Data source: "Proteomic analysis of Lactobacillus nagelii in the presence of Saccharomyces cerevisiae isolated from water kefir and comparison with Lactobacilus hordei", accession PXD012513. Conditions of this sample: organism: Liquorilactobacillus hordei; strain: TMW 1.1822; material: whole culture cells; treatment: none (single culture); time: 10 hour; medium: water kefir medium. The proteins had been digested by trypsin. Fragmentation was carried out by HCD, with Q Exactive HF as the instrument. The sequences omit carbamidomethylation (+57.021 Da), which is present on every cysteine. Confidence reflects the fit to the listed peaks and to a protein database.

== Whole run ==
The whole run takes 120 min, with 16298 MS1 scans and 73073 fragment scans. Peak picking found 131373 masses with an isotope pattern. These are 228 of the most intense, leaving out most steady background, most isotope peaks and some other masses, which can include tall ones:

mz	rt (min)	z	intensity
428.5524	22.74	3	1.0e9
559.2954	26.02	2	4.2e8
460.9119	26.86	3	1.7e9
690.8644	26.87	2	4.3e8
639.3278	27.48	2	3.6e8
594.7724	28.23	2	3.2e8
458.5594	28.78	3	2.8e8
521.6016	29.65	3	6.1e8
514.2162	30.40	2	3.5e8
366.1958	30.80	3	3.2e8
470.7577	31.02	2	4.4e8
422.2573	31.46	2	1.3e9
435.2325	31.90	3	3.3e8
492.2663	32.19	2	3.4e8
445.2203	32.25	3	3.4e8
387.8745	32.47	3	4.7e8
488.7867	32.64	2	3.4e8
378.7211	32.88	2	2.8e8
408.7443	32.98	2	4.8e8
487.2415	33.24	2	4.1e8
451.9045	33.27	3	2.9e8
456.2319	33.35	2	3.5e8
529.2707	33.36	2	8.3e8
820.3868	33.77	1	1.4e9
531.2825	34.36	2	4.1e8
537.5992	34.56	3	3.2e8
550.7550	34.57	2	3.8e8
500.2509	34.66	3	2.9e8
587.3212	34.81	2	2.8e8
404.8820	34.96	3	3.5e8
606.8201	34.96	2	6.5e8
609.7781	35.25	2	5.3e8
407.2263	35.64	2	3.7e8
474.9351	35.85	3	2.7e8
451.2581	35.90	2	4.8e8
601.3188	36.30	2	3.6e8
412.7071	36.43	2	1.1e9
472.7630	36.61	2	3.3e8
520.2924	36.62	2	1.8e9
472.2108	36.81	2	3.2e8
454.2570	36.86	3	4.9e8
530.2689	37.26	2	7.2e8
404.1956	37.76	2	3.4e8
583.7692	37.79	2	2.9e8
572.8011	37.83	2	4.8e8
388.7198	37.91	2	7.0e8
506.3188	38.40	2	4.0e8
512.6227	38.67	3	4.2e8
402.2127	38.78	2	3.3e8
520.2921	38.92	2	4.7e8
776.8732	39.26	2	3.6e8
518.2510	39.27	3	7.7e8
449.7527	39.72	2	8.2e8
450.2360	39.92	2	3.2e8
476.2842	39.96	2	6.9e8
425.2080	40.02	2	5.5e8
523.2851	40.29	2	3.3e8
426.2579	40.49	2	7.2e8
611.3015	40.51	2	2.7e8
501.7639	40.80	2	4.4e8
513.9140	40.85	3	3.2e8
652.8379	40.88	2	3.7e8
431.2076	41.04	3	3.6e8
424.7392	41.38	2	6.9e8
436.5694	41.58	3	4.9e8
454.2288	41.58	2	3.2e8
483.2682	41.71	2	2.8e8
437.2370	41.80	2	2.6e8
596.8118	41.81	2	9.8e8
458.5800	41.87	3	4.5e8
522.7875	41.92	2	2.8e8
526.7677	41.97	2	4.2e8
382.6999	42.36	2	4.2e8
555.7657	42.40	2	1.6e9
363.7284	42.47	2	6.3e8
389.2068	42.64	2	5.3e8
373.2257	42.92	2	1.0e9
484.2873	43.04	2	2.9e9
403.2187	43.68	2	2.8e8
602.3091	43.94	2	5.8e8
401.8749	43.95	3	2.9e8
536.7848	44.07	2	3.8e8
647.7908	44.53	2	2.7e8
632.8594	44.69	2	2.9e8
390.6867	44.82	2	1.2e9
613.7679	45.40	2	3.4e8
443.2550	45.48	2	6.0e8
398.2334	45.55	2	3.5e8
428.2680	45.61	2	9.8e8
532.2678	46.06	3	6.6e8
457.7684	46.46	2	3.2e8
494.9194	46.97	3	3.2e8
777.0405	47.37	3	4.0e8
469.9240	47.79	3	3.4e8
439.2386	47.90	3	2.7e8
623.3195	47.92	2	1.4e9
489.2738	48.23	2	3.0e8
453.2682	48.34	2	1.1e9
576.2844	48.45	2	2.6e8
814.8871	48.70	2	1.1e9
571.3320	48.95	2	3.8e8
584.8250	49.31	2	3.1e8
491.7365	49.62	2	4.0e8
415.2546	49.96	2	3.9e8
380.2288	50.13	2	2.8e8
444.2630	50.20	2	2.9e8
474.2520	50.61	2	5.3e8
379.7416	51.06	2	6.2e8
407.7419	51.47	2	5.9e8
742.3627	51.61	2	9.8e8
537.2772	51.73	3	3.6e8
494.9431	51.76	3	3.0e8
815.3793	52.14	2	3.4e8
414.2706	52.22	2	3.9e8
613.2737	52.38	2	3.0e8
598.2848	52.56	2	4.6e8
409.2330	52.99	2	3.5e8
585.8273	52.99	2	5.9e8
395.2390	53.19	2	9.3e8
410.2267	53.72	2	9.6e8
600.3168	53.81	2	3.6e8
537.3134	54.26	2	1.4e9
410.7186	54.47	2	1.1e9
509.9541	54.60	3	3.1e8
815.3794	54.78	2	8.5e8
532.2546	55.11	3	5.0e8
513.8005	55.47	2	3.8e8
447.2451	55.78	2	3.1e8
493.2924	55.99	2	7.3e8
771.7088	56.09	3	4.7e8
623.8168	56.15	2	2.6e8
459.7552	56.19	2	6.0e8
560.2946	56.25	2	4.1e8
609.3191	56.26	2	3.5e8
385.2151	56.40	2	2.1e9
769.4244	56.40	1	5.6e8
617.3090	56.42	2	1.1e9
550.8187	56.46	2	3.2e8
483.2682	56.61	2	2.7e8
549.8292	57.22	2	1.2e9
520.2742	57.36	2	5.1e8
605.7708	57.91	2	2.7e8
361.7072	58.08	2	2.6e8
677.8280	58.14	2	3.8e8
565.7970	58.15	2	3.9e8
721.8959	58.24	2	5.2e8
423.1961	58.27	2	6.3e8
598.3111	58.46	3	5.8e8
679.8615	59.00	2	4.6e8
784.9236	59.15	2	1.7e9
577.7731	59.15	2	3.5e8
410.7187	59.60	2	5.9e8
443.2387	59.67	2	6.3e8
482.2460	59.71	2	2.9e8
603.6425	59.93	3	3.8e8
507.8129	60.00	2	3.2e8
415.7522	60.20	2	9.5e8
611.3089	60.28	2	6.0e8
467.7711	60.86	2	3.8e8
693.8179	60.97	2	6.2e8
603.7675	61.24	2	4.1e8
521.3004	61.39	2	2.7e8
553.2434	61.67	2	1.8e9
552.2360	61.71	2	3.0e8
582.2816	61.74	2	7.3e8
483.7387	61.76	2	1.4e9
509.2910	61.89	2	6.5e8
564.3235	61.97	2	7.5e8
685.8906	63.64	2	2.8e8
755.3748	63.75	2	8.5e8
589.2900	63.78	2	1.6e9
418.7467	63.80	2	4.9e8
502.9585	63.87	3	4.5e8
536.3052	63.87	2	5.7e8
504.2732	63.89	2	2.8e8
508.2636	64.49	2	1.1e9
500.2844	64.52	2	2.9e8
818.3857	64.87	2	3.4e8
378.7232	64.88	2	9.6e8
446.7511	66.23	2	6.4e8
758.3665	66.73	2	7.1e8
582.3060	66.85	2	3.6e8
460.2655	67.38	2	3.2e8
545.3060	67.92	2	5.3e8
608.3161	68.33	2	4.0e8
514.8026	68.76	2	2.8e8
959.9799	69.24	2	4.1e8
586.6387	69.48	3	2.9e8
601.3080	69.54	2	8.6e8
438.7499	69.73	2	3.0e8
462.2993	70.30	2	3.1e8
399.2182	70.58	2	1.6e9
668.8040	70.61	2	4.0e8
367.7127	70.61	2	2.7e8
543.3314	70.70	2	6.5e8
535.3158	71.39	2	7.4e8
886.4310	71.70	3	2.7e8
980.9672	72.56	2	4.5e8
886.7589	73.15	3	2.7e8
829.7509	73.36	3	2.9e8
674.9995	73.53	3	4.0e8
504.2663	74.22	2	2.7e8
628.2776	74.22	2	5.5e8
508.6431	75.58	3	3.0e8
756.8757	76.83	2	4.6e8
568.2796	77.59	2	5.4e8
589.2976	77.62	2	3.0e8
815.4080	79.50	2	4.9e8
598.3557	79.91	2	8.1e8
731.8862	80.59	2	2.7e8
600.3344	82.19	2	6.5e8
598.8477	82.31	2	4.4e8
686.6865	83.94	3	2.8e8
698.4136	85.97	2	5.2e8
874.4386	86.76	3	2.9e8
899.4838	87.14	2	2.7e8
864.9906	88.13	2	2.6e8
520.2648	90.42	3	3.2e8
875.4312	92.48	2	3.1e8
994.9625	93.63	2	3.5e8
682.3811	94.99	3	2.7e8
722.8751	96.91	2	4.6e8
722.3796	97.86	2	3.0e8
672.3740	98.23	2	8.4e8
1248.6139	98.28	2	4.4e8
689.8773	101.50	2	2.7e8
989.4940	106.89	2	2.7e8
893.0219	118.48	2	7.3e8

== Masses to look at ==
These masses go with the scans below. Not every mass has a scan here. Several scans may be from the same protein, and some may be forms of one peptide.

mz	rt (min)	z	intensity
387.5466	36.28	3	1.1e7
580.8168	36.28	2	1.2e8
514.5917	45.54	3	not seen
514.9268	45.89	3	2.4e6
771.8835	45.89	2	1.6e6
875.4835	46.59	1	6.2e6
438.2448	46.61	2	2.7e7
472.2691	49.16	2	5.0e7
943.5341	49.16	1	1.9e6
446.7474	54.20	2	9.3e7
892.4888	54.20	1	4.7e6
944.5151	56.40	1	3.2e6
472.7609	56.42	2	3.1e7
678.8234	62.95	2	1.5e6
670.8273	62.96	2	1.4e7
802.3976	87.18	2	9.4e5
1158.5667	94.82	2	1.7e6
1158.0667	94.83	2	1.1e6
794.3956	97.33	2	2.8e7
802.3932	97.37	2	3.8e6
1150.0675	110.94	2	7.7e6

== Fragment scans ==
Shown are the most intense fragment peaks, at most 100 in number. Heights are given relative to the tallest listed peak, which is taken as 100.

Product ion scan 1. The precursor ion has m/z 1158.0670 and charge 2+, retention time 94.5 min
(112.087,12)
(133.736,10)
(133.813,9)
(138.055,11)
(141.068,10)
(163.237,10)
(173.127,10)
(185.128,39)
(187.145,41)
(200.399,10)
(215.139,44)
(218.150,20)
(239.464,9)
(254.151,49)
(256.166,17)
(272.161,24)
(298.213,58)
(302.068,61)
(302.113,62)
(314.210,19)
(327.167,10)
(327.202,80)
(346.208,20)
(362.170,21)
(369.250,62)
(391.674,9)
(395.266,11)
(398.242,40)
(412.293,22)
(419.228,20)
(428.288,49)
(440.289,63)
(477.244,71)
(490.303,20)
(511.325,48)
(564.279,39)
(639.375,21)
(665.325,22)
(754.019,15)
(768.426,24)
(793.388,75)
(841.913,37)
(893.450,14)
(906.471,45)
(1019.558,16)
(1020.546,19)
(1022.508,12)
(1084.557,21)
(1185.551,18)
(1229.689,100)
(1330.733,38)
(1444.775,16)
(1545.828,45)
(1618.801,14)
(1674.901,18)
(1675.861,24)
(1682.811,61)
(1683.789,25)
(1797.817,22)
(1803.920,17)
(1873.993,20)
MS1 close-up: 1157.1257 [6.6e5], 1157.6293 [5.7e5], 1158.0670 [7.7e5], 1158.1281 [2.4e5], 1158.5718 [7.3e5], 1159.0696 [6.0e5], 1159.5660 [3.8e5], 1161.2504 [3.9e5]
Identified fragments:
- y15++, 793.388
- y5, 477.244
- y16, 1682.811
- b3-H2O, 254.151
- y16++, 841.913
- b3, 272.161
- y17, 1797.817
- internal FVD, 362.170
- b4, 419.228
- y11, 1185.551
- y16-CH4SO, 1618.801
- y9, 893.450
- y10, 1022.508
- imm(R-NH3), 112.087
- b2-H2O, 141.068
Putative peptide: GTIFVDPGTEIYEGM[Oxidation]IVGASSR (strong)
Protein: Large ribosomal subunit assembly factor BipA (bipA, A0A3Q8CM46, Liquorilactobacillus hordei)
Looks chimeric with: AILAAAQETNTPILIQTSMGAAK/2 at m/z 1157.13, with b2 185.128, y2 218.150, b3 298.213, y4 346.208, b4 369.250, b5 440.289, b6 511.325, y6 564.279, b8 768.426, y9 906.471, y10 1019.558, y12 1229.689, y15 1545.828

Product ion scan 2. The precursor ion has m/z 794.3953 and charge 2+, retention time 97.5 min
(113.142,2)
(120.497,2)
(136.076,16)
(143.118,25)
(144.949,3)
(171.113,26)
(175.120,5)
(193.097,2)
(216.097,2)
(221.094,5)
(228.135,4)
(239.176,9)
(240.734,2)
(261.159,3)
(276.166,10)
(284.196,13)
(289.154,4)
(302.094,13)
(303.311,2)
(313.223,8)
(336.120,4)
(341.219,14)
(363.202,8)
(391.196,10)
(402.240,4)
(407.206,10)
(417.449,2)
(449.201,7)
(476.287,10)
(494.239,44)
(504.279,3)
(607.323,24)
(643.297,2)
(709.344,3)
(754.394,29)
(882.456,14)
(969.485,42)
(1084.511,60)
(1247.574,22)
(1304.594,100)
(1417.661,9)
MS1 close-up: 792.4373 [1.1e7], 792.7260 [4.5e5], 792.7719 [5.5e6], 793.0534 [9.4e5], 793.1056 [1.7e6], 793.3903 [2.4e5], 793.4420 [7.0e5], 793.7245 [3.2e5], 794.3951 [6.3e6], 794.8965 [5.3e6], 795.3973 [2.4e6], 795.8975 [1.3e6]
Identified fragments:
- y11, 1304.594
- y9, 1084.511
- y4, 494.239
- y8, 969.485
- y6, 754.394
- b2, 171.113
- a2, 143.118
- y5, 607.323
- y10, 1247.574
- imm(Y), 136.076
- b4, 341.219
- y7, 882.456
- b3, 284.196
- y2, 276.166
- y3, 407.206
- a5, 476.287
- a4, 313.223
- internal IGYD, 449.201
- y1, 175.120
- internal GY, 221.094
- internal GYD, 336.120
- internal FL, 261.159
- y12++, 709.344
- b5, 504.279
- internal GY-CO, 193.097
- internal SQ, 216.097
Putative peptide: GLIGYDSQFLSMTR (very strong)
Protein: Large ribosomal subunit assembly factor BipA (bipA, A0A3Q8CM46, Liquorilactobacillus hordei)

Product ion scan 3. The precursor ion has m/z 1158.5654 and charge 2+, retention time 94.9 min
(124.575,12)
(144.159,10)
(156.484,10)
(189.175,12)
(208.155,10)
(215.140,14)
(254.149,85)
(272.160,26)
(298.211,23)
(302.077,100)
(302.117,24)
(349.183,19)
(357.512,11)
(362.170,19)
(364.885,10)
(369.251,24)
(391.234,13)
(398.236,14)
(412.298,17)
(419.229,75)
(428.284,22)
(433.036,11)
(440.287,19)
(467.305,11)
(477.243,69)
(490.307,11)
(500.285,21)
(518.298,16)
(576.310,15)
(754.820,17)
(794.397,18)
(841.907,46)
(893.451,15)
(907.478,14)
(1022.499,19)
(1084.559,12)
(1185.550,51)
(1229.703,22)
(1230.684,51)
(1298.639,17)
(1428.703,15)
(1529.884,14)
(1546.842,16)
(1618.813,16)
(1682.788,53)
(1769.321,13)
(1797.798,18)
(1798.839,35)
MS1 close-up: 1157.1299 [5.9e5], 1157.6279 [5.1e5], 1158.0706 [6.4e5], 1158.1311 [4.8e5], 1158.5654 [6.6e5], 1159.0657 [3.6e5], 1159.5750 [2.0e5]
Identified fragments:
- b3-H2O, 254.149
- b4, 419.229
- y5, 477.243
- y16, 1682.788
- y11, 1185.550
- y16++, 841.907
- b3, 272.160
- b5-H2O, 500.285
- internal FVD, 362.170
- y10, 1022.499
- y3, 349.183
- y12, 1298.639
- b5, 518.298
- y16-CH4SO, 1618.813
- y9, 893.451
- y6, 576.310
- internal TI, 215.140
- a4, 391.234
Putative peptide: GTIFVDPGTEIYEGM[Oxidation]IVGASSR with an M+1 precursor (very strong)
Protein: Large ribosomal subunit assembly factor BipA (bipA, A0A3Q8CM46, Liquorilactobacillus hordei)

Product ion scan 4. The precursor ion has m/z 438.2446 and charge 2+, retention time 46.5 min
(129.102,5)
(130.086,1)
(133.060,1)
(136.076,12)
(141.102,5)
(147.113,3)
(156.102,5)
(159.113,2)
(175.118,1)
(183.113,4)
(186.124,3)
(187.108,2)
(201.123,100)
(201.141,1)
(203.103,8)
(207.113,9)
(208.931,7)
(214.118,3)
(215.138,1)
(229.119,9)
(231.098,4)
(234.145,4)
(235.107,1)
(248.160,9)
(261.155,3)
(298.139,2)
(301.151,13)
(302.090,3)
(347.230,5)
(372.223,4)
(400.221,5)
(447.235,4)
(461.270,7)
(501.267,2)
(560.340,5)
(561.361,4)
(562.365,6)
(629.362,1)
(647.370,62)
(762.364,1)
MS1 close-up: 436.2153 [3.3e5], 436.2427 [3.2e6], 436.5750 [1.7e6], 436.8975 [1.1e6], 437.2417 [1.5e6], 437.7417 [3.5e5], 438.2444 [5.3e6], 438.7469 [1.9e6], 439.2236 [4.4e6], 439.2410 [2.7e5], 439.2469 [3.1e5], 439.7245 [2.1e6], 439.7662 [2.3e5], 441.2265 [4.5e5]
Identified fragments:
- a2, 201.123
- y6, 647.370
- internal SVN, 301.151
- y2, 248.160
- b2, 229.119
- y4, 461.270
- y1-H2O, 129.102
- y5, 560.340
- internal SVNV, 400.221
- y3, 347.230
- y7-NH3++, 372.223
- y1, 147.113
- internal VN-CO, 186.124
- internal VN, 214.118
- internal SV-CO, 159.113
- b3-H2O, 298.139
- internal SV, 187.108
- y6-H2O, 629.362
- y1-NH3, 130.086
Putative peptide: DISVNVTK (very strong)
Protein: Large ribosomal subunit assembly factor BipA (bipA, A0A3Q8CM46, Liquorilactobacillus hordei)

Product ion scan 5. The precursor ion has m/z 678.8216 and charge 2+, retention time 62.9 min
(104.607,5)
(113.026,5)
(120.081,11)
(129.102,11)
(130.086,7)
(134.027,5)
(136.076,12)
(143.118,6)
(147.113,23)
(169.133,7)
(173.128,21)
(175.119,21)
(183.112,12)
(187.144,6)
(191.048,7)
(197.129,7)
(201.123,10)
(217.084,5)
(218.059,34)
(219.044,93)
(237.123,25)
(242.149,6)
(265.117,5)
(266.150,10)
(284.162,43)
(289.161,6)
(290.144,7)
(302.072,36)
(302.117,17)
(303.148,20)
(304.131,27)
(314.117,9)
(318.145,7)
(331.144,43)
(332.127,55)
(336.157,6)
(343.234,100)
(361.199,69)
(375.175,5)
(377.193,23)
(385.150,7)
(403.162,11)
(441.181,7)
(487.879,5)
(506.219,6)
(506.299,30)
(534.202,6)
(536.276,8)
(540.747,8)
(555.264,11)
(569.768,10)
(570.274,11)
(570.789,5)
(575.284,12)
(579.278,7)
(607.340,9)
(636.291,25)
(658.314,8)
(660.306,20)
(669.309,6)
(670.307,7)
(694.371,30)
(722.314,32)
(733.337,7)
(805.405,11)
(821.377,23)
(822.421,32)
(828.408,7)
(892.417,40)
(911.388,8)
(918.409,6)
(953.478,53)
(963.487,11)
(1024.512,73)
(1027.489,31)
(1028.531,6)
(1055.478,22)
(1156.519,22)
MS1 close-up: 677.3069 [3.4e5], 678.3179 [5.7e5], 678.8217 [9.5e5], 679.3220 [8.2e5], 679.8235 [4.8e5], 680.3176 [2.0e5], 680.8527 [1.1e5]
Identified fragments:
- b3-H2O, 284.162
- y8, 892.417
- y6, 722.314
- internal VM[Oxidation]G, 304.131
- y7, 821.377
- y9, 1055.478
- y10, 1156.519
- y1, 175.119
- a2, 173.128
- imm(Y), 136.076
- y5, 575.284
- b2-H2O, 183.112
- y10-H2O++ iso1, 570.274
- b2, 201.123
- y10-H2O++, 569.768
- y6-CH4SO, 658.314
- b5, 536.276
- precursor-NH3++, 670.307
- internal AVM[Oxidation], 318.145
- y2, 290.144
- internal TYA, 336.157
Putative peptide: VTTYAVM[Oxidation]GVEDR (strong)
Protein: Large ribosomal subunit assembly factor BipA (bipA, A0A3Q8CM46, Liquorilactobacillus hordei)

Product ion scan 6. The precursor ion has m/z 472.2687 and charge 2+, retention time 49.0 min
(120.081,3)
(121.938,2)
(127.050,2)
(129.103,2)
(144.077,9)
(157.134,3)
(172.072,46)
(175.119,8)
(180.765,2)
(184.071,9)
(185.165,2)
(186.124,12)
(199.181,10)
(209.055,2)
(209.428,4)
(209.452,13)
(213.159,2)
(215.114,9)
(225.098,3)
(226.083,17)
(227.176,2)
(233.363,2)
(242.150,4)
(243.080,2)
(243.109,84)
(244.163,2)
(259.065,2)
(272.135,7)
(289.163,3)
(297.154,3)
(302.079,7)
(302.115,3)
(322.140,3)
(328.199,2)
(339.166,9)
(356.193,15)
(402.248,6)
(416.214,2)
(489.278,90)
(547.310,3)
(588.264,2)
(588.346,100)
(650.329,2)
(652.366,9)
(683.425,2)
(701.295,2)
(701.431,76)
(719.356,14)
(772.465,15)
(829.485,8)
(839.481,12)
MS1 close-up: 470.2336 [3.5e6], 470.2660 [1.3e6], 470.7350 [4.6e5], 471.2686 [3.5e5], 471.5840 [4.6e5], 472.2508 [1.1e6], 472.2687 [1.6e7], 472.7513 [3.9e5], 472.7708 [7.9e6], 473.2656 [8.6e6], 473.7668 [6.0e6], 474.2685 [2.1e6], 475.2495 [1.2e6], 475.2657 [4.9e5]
Identified fragments:
- y5, 588.346
- y4, 489.278
- b3, 243.109
- y6, 701.431
- b2, 172.072
- b3-NH3, 226.083
- b4, 356.193
- y7, 772.465
- a2, 144.077
- a3, 215.114
- b4-NH3, 339.166
- y8, 829.485
- y1, 175.119
- y2-NH3, 272.135
- y3, 402.248
- internal GAL, 242.150
- b3-H2O, 225.098
- y2, 289.163
- internal LV-CO, 185.165
- internal LV, 213.159
- a4, 328.199
- y6-H2O, 683.425
Putative peptide: NGALVSINR (very strong)
Protein: Large ribosomal subunit assembly factor BipA (bipA, A0A3Q8CM46, Liquorilactobacillus hordei)

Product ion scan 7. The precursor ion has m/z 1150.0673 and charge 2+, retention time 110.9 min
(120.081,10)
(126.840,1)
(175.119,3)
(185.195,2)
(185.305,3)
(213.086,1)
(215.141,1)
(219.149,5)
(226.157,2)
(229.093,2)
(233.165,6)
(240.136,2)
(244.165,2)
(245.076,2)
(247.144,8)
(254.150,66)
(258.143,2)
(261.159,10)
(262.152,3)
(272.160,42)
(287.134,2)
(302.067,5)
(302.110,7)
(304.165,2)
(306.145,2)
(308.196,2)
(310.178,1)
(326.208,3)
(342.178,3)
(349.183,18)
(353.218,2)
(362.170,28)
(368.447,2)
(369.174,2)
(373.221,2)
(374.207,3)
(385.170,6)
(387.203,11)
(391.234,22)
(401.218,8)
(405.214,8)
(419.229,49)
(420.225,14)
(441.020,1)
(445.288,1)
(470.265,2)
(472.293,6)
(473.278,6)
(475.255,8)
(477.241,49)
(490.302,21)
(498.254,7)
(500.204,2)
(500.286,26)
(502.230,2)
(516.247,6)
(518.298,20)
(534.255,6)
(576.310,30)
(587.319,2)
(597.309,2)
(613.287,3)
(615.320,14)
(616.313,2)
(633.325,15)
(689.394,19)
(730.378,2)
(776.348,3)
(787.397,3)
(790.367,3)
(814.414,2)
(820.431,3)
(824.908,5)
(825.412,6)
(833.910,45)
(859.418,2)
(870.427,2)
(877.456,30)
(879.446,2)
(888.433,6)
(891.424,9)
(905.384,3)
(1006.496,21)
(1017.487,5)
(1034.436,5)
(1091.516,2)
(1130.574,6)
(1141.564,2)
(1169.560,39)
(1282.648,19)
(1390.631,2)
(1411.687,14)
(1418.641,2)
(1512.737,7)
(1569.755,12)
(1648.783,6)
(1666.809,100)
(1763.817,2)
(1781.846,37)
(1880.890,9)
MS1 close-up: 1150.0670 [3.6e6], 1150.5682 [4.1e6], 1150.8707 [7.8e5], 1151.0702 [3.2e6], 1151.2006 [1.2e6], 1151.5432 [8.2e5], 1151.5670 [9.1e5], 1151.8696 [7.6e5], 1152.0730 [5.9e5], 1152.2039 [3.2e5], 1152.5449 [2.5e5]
Compared with scan 1, this peptide measures about 16.00 Da lighter. The peaks in common include scan 1's b3, b4 and y5. Moved by the same mass, divided by the ion's charge: scan 1's y9 to 877.456, y10 to 1006.496, y11 to 1169.560, y16 to 1666.809, y16++ to 833.910.
Identified fragments:
- y16, 1666.809
- b3-H2O, 254.150
- y5, 477.241
- b4, 419.229
- y16++, 833.910
- b3, 272.160
- y11, 1169.560
- y17, 1781.846
- y6, 576.310
- y9, 877.456
- internal FVD, 362.170
- b5-H2O, 500.286
- a4, 391.234
- a5, 490.302
- y10, 1006.496
- b5, 518.298
- y12, 1282.648
- y7, 689.394
- y3, 349.183
- b6, 633.325
- y13, 1411.687
- y4, 420.225
- b6-H2O, 615.320
- y15, 1569.755
- imm(F), 120.081
- internal IF, 261.159
- y18, 1880.890
- y17++, 891.424
- internal FV, 247.144
- b4-H2O, 401.218
- internal IFVD, 475.255
- y14, 1512.737
- internal PGTEI, 498.254
- internal PGTE, 385.170
- y16-H2O++ iso1, 825.412
- internal IF-CO, 233.165
- y16-H2O, 1648.783
- b11, 1130.574
- b10, 1017.487
- internal FV-CO, 219.149
- y16-H2O++, 824.908
- y8, 820.431
- y1, 175.119
- y2, 262.152
- b8, 787.397
- b9-H2O, 870.427
- precursor-NH3++, 1141.564
- y17-H2O, 1763.817
- b7, 730.378
- internal VDPG, 369.174
- a3, 244.165
- internal TI, 215.141
- internal DP, 213.086
Putative peptide: GTIFVDPGTEIYEGMIVGASSR (very strong)
Protein: Large ribosomal subunit assembly factor BipA (bipA, A0A3Q8CM46, Liquorilactobacillus hordei)

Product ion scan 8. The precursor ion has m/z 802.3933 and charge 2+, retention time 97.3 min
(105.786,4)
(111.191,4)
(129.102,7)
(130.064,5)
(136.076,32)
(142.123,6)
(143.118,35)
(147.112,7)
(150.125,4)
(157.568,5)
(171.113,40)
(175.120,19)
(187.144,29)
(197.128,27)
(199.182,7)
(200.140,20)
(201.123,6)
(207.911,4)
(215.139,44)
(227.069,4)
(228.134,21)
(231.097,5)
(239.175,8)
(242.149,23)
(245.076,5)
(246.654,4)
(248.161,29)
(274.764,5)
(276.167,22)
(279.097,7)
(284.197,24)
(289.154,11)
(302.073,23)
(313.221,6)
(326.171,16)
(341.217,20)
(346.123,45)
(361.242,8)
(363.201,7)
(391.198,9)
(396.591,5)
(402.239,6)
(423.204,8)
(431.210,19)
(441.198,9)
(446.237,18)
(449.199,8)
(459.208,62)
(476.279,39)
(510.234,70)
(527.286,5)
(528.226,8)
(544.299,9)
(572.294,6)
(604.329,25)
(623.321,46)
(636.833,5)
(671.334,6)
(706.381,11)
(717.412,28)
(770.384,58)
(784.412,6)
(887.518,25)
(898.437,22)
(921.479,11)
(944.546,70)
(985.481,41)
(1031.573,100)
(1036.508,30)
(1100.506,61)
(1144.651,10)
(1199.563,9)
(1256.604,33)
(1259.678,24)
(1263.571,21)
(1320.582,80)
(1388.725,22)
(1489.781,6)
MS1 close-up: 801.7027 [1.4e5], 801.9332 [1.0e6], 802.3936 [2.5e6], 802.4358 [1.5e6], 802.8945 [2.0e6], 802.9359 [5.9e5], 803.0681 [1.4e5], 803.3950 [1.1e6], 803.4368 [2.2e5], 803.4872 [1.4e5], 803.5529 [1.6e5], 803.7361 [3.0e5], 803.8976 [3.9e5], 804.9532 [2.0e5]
Against scan 2, the neutral mass is about 16.00 Da heavier. The peaks in common include that scan's b2, b3, b4, y1 and y2. Moved by the same mass: scan 2's y3 to 423.204, y4 to 510.234, y5 to 623.321, y6 to 770.384, y7 to 898.437.
Identified fragments:
- y11, 1320.582
- y4, 510.234
- y9, 1100.506
- y6, 770.384
- y5, 623.321
- y8, 985.481
- b2, 171.113
- a2, 143.118
- imm(Y), 136.076
- y9-CH4SO, 1036.508
- b3, 284.197
- y7, 898.437
- y2, 276.167
- y10, 1263.571
- b4, 341.217
- y1, 175.120
- y4-CH4SO, 446.237
- y8-CH4SO, 921.479
- y10-CH4SO, 1199.563
- y3, 423.204
- a4, 313.221
Putative peptide: GLIGYDSQFLSM[Oxidation]TR (very strong)
Protein: Large ribosomal subunit assembly factor BipA (bipA, A0A3Q8CM46, Liquorilactobacillus hordei)
Looks chimeric with: ITEDLSGGILQDITK/2 at m/z 801.93, with y1 147.112, b2 215.139, y2 248.161, y3 361.242, b4 459.208, b5 572.294, y5 604.329, y6 717.412, y8 887.518, y9 944.546, y10 1031.573, y11 1144.651, y12 1259.678, y13 1388.725, y14 1489.781

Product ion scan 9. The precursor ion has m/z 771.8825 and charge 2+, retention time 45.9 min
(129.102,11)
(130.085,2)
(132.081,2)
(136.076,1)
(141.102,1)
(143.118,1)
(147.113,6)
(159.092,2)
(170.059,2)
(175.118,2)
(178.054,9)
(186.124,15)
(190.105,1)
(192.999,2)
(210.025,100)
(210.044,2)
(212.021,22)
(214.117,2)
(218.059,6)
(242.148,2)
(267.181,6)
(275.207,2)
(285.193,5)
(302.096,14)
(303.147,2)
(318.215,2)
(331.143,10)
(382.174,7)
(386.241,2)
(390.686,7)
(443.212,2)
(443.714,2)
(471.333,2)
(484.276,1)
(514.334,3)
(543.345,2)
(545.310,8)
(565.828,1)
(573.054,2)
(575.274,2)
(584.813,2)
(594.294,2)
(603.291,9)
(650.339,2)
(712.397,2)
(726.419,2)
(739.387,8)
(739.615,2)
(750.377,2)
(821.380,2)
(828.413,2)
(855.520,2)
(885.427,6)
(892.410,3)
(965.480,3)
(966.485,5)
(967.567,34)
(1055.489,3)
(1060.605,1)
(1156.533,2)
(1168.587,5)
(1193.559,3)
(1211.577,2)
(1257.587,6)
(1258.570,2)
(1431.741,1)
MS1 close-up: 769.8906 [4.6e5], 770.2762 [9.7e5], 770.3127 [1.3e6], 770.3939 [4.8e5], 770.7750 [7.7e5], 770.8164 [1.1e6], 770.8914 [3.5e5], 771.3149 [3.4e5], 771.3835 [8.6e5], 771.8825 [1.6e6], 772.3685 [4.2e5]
Identified fragments:
- b2, 186.124
- precursor-CH4SO++, 739.387
- y11, 1257.587
- b3-H2O, 267.181
- b3, 285.193
- y8, 892.410
- y9, 1055.489
- y7, 821.380
- y5, 575.274
- y1, 175.118
- b4, 386.241
- y10, 1156.533
- b6, 650.339
- imm(Y), 136.076
Putative peptide: GKVTTYAVM[Oxidation]GVEDR with an M+1 precursor (strong)
Protein: Large ribosomal subunit assembly factor BipA (bipA, A0A3Q8CM46, Liquorilactobacillus hordei)

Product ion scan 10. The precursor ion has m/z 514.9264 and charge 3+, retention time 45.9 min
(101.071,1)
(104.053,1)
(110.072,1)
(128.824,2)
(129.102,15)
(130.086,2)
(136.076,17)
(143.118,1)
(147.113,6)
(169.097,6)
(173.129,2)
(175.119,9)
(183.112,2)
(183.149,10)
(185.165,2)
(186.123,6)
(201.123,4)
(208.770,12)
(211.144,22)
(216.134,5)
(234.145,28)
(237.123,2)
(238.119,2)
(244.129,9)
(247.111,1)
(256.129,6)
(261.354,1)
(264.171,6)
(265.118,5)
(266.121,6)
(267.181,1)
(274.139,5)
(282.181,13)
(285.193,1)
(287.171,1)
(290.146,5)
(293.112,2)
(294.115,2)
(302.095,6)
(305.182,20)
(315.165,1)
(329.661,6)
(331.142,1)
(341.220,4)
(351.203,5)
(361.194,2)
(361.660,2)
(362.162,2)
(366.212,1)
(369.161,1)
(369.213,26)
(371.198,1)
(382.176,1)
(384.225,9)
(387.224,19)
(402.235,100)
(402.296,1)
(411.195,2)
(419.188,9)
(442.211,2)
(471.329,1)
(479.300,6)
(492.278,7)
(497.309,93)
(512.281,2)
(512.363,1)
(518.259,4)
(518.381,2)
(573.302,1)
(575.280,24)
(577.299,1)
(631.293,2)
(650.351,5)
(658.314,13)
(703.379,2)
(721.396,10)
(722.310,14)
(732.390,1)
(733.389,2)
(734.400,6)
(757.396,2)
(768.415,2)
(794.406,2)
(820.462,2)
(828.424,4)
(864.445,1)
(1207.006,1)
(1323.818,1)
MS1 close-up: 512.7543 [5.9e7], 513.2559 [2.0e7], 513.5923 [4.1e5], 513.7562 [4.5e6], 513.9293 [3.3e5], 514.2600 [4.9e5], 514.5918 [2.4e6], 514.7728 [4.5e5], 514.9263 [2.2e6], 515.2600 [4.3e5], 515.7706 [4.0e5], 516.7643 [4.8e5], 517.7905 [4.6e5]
Identified fragments:
- b4-NH3, 369.213
- y5, 575.280
- imm(Y), 136.076
- y6, 722.310
- y6-CH4SO, 658.314
- b7, 721.396
- y3, 419.188
- y1, 175.119
- b2, 186.123
- y6-CH4SO++, 329.661
- b2-NH3, 169.097
- y2, 290.146
- b6, 650.351
- y4, 518.259
- y8-CH4SO, 828.424
- b8, 820.462
- b7-H2O, 703.379
- b7++, 361.194
- y6++ iso1, 362.162
- y6++, 361.660
- y7++, 411.195
- b3-H2O, 267.181
- b3, 285.193
- imm(M), 104.053
Putative peptide: GKVTTYAVM[Oxidation]GVEDR with an M+1 precursor (very strong)
Protein: Large ribosomal subunit assembly factor BipA (bipA, A0A3Q8CM46, Liquorilactobacillus hordei)

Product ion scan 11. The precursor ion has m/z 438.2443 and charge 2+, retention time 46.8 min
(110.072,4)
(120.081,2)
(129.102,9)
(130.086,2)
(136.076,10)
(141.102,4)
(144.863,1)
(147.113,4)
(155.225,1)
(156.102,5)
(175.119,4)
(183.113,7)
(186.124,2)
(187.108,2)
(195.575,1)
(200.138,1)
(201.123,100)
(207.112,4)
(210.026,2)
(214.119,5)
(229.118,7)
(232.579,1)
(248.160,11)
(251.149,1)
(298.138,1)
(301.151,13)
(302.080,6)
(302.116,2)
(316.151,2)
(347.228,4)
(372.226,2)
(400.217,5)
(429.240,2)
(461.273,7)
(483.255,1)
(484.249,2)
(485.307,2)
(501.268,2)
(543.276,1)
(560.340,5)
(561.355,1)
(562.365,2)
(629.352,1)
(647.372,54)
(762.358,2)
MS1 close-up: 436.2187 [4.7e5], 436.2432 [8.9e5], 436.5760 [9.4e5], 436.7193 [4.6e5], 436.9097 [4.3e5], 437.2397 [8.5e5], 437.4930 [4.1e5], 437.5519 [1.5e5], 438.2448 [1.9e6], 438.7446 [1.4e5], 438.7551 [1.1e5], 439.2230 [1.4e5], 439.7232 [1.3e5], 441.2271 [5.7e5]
The same precursor as scan 4 and at about the same time. The peaks in common include that scan's b2, y1, y2, y3, y4, y5 and y6.
Identified fragments:
- a2, 201.123
- y6, 647.372
- internal SVN, 301.151
- y2, 248.160
- y1-H2O, 129.102
- b2, 229.118
- y4, 461.273
- internal VN, 214.119
- y5, 560.340
- internal SVNV, 400.217
- y1, 147.113
- y3, 347.228
- internal SV, 187.108
- internal VN-CO, 186.124
- y1-NH3, 130.086
- precursor-H2O++, 429.240
- b3, 316.151
- b3-H2O, 298.138
Putative peptide: DISVNVTK (very strong)
Protein: Large ribosomal subunit assembly factor BipA (bipA, A0A3Q8CM46, Liquorilactobacillus hordei)

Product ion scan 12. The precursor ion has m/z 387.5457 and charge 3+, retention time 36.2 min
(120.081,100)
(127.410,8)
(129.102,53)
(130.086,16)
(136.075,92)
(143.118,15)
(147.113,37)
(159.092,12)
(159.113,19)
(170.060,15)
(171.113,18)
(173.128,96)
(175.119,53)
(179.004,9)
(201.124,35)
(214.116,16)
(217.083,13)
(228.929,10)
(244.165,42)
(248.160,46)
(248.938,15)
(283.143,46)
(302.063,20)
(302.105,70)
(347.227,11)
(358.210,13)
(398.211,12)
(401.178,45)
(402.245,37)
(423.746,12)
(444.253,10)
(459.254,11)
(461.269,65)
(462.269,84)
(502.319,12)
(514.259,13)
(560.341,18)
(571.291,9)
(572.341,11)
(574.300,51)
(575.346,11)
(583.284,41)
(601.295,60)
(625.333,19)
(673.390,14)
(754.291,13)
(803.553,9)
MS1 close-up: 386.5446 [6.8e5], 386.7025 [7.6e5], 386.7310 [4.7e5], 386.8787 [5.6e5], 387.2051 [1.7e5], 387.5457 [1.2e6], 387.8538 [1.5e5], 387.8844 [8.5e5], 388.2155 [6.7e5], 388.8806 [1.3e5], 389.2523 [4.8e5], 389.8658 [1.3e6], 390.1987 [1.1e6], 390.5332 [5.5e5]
Against scan 4, the neutral mass is about 285.14 Da heavier. Recurring here: scan 4's y1, y2, y3, y4 and y5. Shifted by that mass: that scan's b2 to 514.259 (b4 here).
Identified fragments:
- y4, 461.269
- b5, 601.295
- y1-H2O, 129.102
- y2, 248.160
- b3, 401.178
- b5-H2O, 583.284
- y1, 147.113
- y5, 560.341
- y1-NH3, 130.086
- b4, 514.259
- y3, 347.227
- y4-NH3, 444.253
Putative peptide: ERDISVNVTK (very strong)
Protein: Large ribosomal subunit assembly factor BipA (bipA, A0A3Q8CM46, Liquorilactobacillus hordei)

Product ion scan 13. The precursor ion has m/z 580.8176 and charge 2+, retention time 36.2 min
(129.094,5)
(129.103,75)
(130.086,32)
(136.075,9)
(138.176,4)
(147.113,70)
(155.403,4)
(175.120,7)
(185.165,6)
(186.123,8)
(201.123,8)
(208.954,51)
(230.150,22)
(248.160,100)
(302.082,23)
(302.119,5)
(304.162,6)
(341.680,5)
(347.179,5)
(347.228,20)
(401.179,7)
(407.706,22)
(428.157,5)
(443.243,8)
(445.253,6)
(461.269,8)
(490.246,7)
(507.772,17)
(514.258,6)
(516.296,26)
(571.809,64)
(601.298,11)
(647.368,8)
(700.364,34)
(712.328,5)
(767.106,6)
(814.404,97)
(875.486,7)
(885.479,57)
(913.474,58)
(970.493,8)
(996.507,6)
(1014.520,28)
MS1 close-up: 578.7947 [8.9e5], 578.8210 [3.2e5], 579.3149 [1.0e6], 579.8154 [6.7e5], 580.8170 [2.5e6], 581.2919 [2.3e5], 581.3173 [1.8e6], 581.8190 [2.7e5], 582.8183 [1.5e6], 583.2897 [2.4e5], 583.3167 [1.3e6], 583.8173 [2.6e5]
Same neutral mass as scan 12, at another charge and at about the same time. Shared peaks include scan 12's b3, b4, b5, y1, y2, y3 and y4.
Identified fragments:
- y2, 248.160
- b7, 814.404
- y1-H2O, 129.103
- y1, 147.113
- precursor-H2O++, 571.809
- b8, 913.474
- a8, 885.479
- b6, 700.364
- y1-NH3, 130.086
- b9, 1014.520
- y9++, 516.296
- y2-H2O, 230.150
- b7++, 407.706
- y3, 347.228
- b9++, 507.772
- b5, 601.298
- y4, 461.269
- y6, 647.368
- internal IS, 201.123
- y8, 875.486
- b3, 401.179
- b9-H2O, 996.507
- b4, 514.258
- b6-H2O++, 341.680
Putative peptide: ERDISVNVTK (very strong)
Protein: Large ribosomal subunit assembly factor BipA (bipA, A0A3Q8CM46, Liquorilactobacillus hordei)

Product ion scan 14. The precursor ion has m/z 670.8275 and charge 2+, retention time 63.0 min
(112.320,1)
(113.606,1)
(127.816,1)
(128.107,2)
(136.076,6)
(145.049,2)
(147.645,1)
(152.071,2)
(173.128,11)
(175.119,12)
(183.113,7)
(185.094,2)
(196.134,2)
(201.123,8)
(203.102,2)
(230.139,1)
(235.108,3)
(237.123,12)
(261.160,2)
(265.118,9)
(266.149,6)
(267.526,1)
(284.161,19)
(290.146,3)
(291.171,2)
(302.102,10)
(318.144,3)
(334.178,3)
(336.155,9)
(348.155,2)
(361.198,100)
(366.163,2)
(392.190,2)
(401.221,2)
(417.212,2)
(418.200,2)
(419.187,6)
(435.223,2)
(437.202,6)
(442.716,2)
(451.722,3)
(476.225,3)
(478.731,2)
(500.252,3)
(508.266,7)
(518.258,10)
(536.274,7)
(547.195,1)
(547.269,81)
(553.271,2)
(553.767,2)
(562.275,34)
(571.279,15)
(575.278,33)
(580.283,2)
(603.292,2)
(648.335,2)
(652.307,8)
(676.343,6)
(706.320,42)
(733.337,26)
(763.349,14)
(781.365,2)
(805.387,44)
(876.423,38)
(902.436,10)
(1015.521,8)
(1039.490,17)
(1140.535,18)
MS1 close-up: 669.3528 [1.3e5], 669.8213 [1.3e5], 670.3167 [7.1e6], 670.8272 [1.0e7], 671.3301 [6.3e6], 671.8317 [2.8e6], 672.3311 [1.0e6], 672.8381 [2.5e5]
Relative to scan 5, the neutral mass is about 15.99 Da lighter. The peaks in common include that scan's b2, b5, y1, y2 and y5. Moved by the same mass: that scan's y6 to 706.320, y7 to 805.387, y8 to 876.423, y9 to 1039.490, y10 to 1140.535.
Identified fragments:
- y7, 805.387
- y6, 706.320
- y8, 876.423
- y5, 575.278
- b3-H2O, 284.161
- y10, 1140.535
- y9, 1039.490
- y1, 175.119
- a2, 173.128
- y4, 518.258
- internal TYA, 336.155
- b2, 201.123
- b2-H2O, 183.113
- b5, 536.274
- y3, 419.187
- internal TTYA, 437.202
- imm(Y), 136.076
- y2, 290.146
- internal TYA-H2O, 318.144
- y4-H2O, 500.252
- internal YAV, 334.178
- internal TYAV, 435.223
Putative peptide: VTTYAVMGVEDR (very strong)
Protein: Large ribosomal subunit assembly factor BipA (bipA, A0A3Q8CM46, Liquorilactobacillus hordei)

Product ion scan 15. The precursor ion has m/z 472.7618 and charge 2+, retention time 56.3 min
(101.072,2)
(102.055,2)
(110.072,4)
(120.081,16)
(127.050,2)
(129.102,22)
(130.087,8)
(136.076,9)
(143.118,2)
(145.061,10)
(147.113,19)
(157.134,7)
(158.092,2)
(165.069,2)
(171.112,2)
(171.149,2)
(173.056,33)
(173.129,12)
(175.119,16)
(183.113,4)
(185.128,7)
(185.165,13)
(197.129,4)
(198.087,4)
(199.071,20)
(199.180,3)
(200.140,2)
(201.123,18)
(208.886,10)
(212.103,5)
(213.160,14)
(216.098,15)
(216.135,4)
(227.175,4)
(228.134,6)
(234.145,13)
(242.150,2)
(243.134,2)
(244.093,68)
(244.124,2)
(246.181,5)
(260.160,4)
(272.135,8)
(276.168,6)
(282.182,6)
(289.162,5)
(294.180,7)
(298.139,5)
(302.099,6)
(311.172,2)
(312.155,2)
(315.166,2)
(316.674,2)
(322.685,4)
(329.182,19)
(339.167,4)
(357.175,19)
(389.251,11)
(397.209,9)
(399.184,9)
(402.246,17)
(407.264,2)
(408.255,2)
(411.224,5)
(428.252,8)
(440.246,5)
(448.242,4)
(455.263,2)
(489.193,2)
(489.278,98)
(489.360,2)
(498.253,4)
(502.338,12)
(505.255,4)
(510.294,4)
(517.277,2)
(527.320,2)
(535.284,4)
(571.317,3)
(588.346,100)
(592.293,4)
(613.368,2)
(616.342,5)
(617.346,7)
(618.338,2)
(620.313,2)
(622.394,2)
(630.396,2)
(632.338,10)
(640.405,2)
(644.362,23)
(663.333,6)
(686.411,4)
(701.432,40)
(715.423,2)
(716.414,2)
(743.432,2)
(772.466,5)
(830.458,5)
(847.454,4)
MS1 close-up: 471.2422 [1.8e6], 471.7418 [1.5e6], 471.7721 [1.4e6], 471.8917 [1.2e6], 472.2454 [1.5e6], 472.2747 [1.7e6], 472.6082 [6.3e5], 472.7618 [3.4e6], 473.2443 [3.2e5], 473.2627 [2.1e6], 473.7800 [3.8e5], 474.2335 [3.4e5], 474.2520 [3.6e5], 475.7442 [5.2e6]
Compared with scan 6, the neutral mass is about 0.99 Da heavier. Shared peaks include that scan's y1, y2, y3, y4, y5, y6 and y7. Moved by the same mass: scan 6's b2 to 173.056, b3 to 244.093, b4 to 357.175.
Identified fragments:
- y5, 588.346
- y4, 489.278
- b3, 244.093
- y6, 701.432
- b2, 173.056
- b4, 357.175
- a4, 329.182
- internal SI, 201.123
- y3, 402.246
- y1, 175.119
- a3, 216.098
- internal LV, 213.160
- internal LV-CO, 185.165
- internal SI-CO, 173.129
- a2, 145.061
- y2-NH3, 272.135
- internal AL-CO, 157.134
- internal AL, 185.128
- internal IN, 228.134
- y2, 289.162
- y7, 772.466
- b4-H2O, 339.167
- internal SI-H2O, 183.113
- y5-NH3, 571.317
- y1-NH3, 158.092
- internal GAL, 242.150
- internal IN-CO, 200.140
- internal SIN, 315.166
Putative peptide: N[Deamidated]GALVSINR (very strong)
Protein: Large ribosomal subunit assembly factor BipA (bipA, A0A3Q8CM46, Liquorilactobacillus hordei)

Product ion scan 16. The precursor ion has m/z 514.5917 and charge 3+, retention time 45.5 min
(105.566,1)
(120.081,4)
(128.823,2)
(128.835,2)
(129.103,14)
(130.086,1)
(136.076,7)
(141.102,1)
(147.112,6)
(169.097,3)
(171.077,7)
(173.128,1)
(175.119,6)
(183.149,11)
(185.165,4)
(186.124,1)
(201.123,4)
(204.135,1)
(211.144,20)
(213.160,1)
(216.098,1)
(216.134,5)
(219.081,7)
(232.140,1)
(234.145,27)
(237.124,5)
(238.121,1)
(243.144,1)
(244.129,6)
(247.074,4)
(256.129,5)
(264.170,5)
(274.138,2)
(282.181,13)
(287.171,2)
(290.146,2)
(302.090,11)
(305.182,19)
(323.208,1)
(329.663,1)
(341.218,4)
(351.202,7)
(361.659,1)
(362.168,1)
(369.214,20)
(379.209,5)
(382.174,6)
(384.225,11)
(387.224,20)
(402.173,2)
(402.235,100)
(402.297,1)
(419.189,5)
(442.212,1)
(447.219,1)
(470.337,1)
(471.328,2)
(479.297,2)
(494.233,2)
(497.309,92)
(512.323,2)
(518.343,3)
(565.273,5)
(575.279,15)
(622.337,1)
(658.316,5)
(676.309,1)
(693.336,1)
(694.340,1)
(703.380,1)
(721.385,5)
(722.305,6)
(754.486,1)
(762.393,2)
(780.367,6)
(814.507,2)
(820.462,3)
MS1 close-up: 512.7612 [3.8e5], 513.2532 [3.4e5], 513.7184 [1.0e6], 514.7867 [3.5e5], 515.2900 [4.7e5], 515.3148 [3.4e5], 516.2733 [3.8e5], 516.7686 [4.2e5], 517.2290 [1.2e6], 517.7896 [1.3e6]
Against scan 5, this peptide measures about 185.12 Da heavier. Shared peaks include scan 5's y1, y2, y5 and y6. Shifted by that mass: scan 5's b5 to 721.385 (b7 here).
Identified fragments:
- b4-NH3, 369.214
- y5, 575.279
- imm(Y), 136.076
- y6, 722.305
- y1, 175.119
- b7, 721.385
- y6-CH4SO, 658.316
- y3, 419.189
- b8, 820.462
- b2-NH3, 169.097
- y2, 290.146
- y6-CH4SO++, 329.663
- y6++, 361.659
- b7-H2O, 703.380
- b2, 186.124
Putative peptide: GKVTTYAVM[Oxidation]GVEDR (strong)
Protein: Large ribosomal subunit assembly factor BipA (bipA, A0A3Q8CM46, Liquorilactobacillus hordei)

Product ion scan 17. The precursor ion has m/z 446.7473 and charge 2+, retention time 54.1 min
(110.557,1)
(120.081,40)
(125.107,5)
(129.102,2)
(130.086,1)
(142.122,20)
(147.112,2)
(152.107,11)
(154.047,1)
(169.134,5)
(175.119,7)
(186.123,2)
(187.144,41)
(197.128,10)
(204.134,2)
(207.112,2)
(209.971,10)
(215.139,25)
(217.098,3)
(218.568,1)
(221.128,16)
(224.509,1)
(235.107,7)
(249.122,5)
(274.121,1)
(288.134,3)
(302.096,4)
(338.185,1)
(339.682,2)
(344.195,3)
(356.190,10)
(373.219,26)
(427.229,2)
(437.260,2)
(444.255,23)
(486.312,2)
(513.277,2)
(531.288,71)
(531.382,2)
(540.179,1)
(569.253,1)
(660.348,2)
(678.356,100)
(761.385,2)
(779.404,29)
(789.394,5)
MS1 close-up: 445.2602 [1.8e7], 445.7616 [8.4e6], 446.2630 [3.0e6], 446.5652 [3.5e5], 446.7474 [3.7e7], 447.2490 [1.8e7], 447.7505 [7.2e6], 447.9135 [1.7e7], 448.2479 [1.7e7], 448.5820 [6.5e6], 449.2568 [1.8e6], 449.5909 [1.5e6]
Identified fragments:
- y6, 678.356
- y5, 531.288
- a2, 187.144
- imm(F), 120.081
- y7, 779.404
- y3, 373.219
- b2, 215.139
- y4, 444.255
- internal TF-CO, 221.128
- y3-NH3, 356.190
- b2-H2O, 197.128
- y1, 175.119
- internal FS, 235.107
- internal TF, 249.122
- internal FS-H2O, 217.098
- b3-H2O, 344.195
- y6++, 339.682
- internal FS-CO, 207.112
- y6-H2O, 660.348
- y5-H2O, 513.277
- y4-NH3, 427.229
Putative peptide: LTFSAPTR (very strong)
Protein: Large ribosomal subunit assembly factor BipA (bipA, A0A3Q8CM46, Liquorilactobacillus hordei)

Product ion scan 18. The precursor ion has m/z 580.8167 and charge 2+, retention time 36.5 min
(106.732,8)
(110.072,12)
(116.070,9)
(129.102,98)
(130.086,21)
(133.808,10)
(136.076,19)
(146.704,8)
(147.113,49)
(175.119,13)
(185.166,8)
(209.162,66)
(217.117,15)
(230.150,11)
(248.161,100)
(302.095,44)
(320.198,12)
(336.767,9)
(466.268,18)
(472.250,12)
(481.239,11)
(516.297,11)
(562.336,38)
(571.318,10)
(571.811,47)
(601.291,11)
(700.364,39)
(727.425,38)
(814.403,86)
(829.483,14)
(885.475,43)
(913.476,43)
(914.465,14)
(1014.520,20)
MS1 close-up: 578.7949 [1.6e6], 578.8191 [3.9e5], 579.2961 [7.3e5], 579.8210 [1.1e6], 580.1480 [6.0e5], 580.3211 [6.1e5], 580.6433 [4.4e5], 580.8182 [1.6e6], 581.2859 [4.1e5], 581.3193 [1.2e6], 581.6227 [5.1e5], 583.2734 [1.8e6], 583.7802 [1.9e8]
Same precursor as scan 13 and at about the same time. Recurring here: scan 13's b5, b6, b7, b8, b9, y1, y2 and y9++.
Identified fragments:
- y2, 248.161
- y1-H2O, 129.102
- b7, 814.403
- y1, 147.113
- precursor-H2O++, 571.811
- a8, 885.475
- b8, 913.476
- b6, 700.364
- y1-NH3, 130.086
- b9, 1014.520
- internal RDIS, 472.250
- y2-H2O, 230.150
- y9++, 516.297
- b5, 601.291
Putative peptide: ERDISVNVTK (very strong)
Protein: Large ribosomal subunit assembly factor BipA (bipA, A0A3Q8CM46, Liquorilactobacillus hordei)

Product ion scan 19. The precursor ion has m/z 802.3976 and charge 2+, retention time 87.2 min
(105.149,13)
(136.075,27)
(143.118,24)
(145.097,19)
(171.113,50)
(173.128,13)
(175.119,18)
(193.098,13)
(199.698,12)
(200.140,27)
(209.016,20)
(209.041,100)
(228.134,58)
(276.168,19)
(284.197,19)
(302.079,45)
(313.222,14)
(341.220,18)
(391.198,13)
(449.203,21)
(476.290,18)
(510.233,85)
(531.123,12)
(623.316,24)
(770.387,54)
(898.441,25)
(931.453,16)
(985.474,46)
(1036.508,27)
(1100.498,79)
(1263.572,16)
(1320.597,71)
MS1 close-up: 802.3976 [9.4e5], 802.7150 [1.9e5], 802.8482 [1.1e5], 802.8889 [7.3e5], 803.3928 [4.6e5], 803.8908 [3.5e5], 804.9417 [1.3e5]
The same precursor as scan 8, but 10 min earlier. The peaks in common include scan 8's y4, y5, y6, y7, y8, y9, y10 and y11.
Identified fragments:
- y4, 510.233
- y9, 1100.498
- y11, 1320.597
- y6, 770.387
- b2, 171.113
- y8, 985.474
- imm(Y), 136.075
- y9-CH4SO, 1036.508
- y7, 898.441
- a2, 143.118
- y5, 623.316
- internal IGYD, 449.203
- b3, 284.197
- y2, 276.168
- b4, 341.220
- y1, 175.119
- y10, 1263.572
- a4, 313.222
Putative peptide: GLIGYDSQFLSM[Oxidation]TR (strong)
Protein: Large ribosomal subunit assembly factor BipA (bipA, A0A3Q8CM46, Liquorilactobacillus hordei)

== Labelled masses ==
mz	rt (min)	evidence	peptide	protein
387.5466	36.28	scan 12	ERDISVNVTK	bipA
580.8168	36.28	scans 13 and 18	ERDISVNVTK	bipA
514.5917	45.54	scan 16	GKVTTYAVM[Oxidation]GVEDR	bipA
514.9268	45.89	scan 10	GKVTTYAVM[Oxidation]GVEDR with an M+1 precursor	bipA
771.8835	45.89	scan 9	GKVTTYAVM[Oxidation]GVEDR with an M+1 precursor	bipA
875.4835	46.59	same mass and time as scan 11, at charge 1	DISVNVTK	bipA
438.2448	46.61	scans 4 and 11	DISVNVTK	bipA
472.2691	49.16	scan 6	NGALVSINR	bipA
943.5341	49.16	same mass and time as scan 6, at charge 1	NGALVSINR	bipA
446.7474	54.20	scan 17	LTFSAPTR	bipA
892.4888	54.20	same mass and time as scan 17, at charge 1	LTFSAPTR	bipA
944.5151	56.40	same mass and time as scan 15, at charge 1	N[Deamidated]GALVSINR	bipA
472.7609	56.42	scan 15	N[Deamidated]GALVSINR	bipA
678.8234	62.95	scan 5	VTTYAVM[Oxidation]GVEDR	bipA
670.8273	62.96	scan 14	VTTYAVMGVEDR	bipA
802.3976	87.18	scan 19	GLIGYDSQFLSM[Oxidation]TR	bipA
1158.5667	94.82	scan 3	GTIFVDPGTEIYEGM[Oxidation]IVGASSR with an M+1 precursor	bipA
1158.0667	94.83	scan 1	GTIFVDPGTEIYEGM[Oxidation]IVGASSR	bipA
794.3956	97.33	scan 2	GLIGYDSQFLSMTR	bipA
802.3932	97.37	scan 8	GLIGYDSQFLSM[Oxidation]TR	bipA
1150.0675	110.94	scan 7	GTIFVDPGTEIYEGMIVGASSR	bipA

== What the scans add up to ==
- Scans 1, 2, 3, 4, 5, 6, 7, 8, 9, 10, 11, 12, 13, 14, 15, 16, 17, 18 and 19: 8 peptides of Large ribosomal subunit assembly factor BipA (bipA, A0A3Q8CM46, Liquorilactobacillus hordei). These scans cover residues 443-464 and 489-543 of its 615 residues.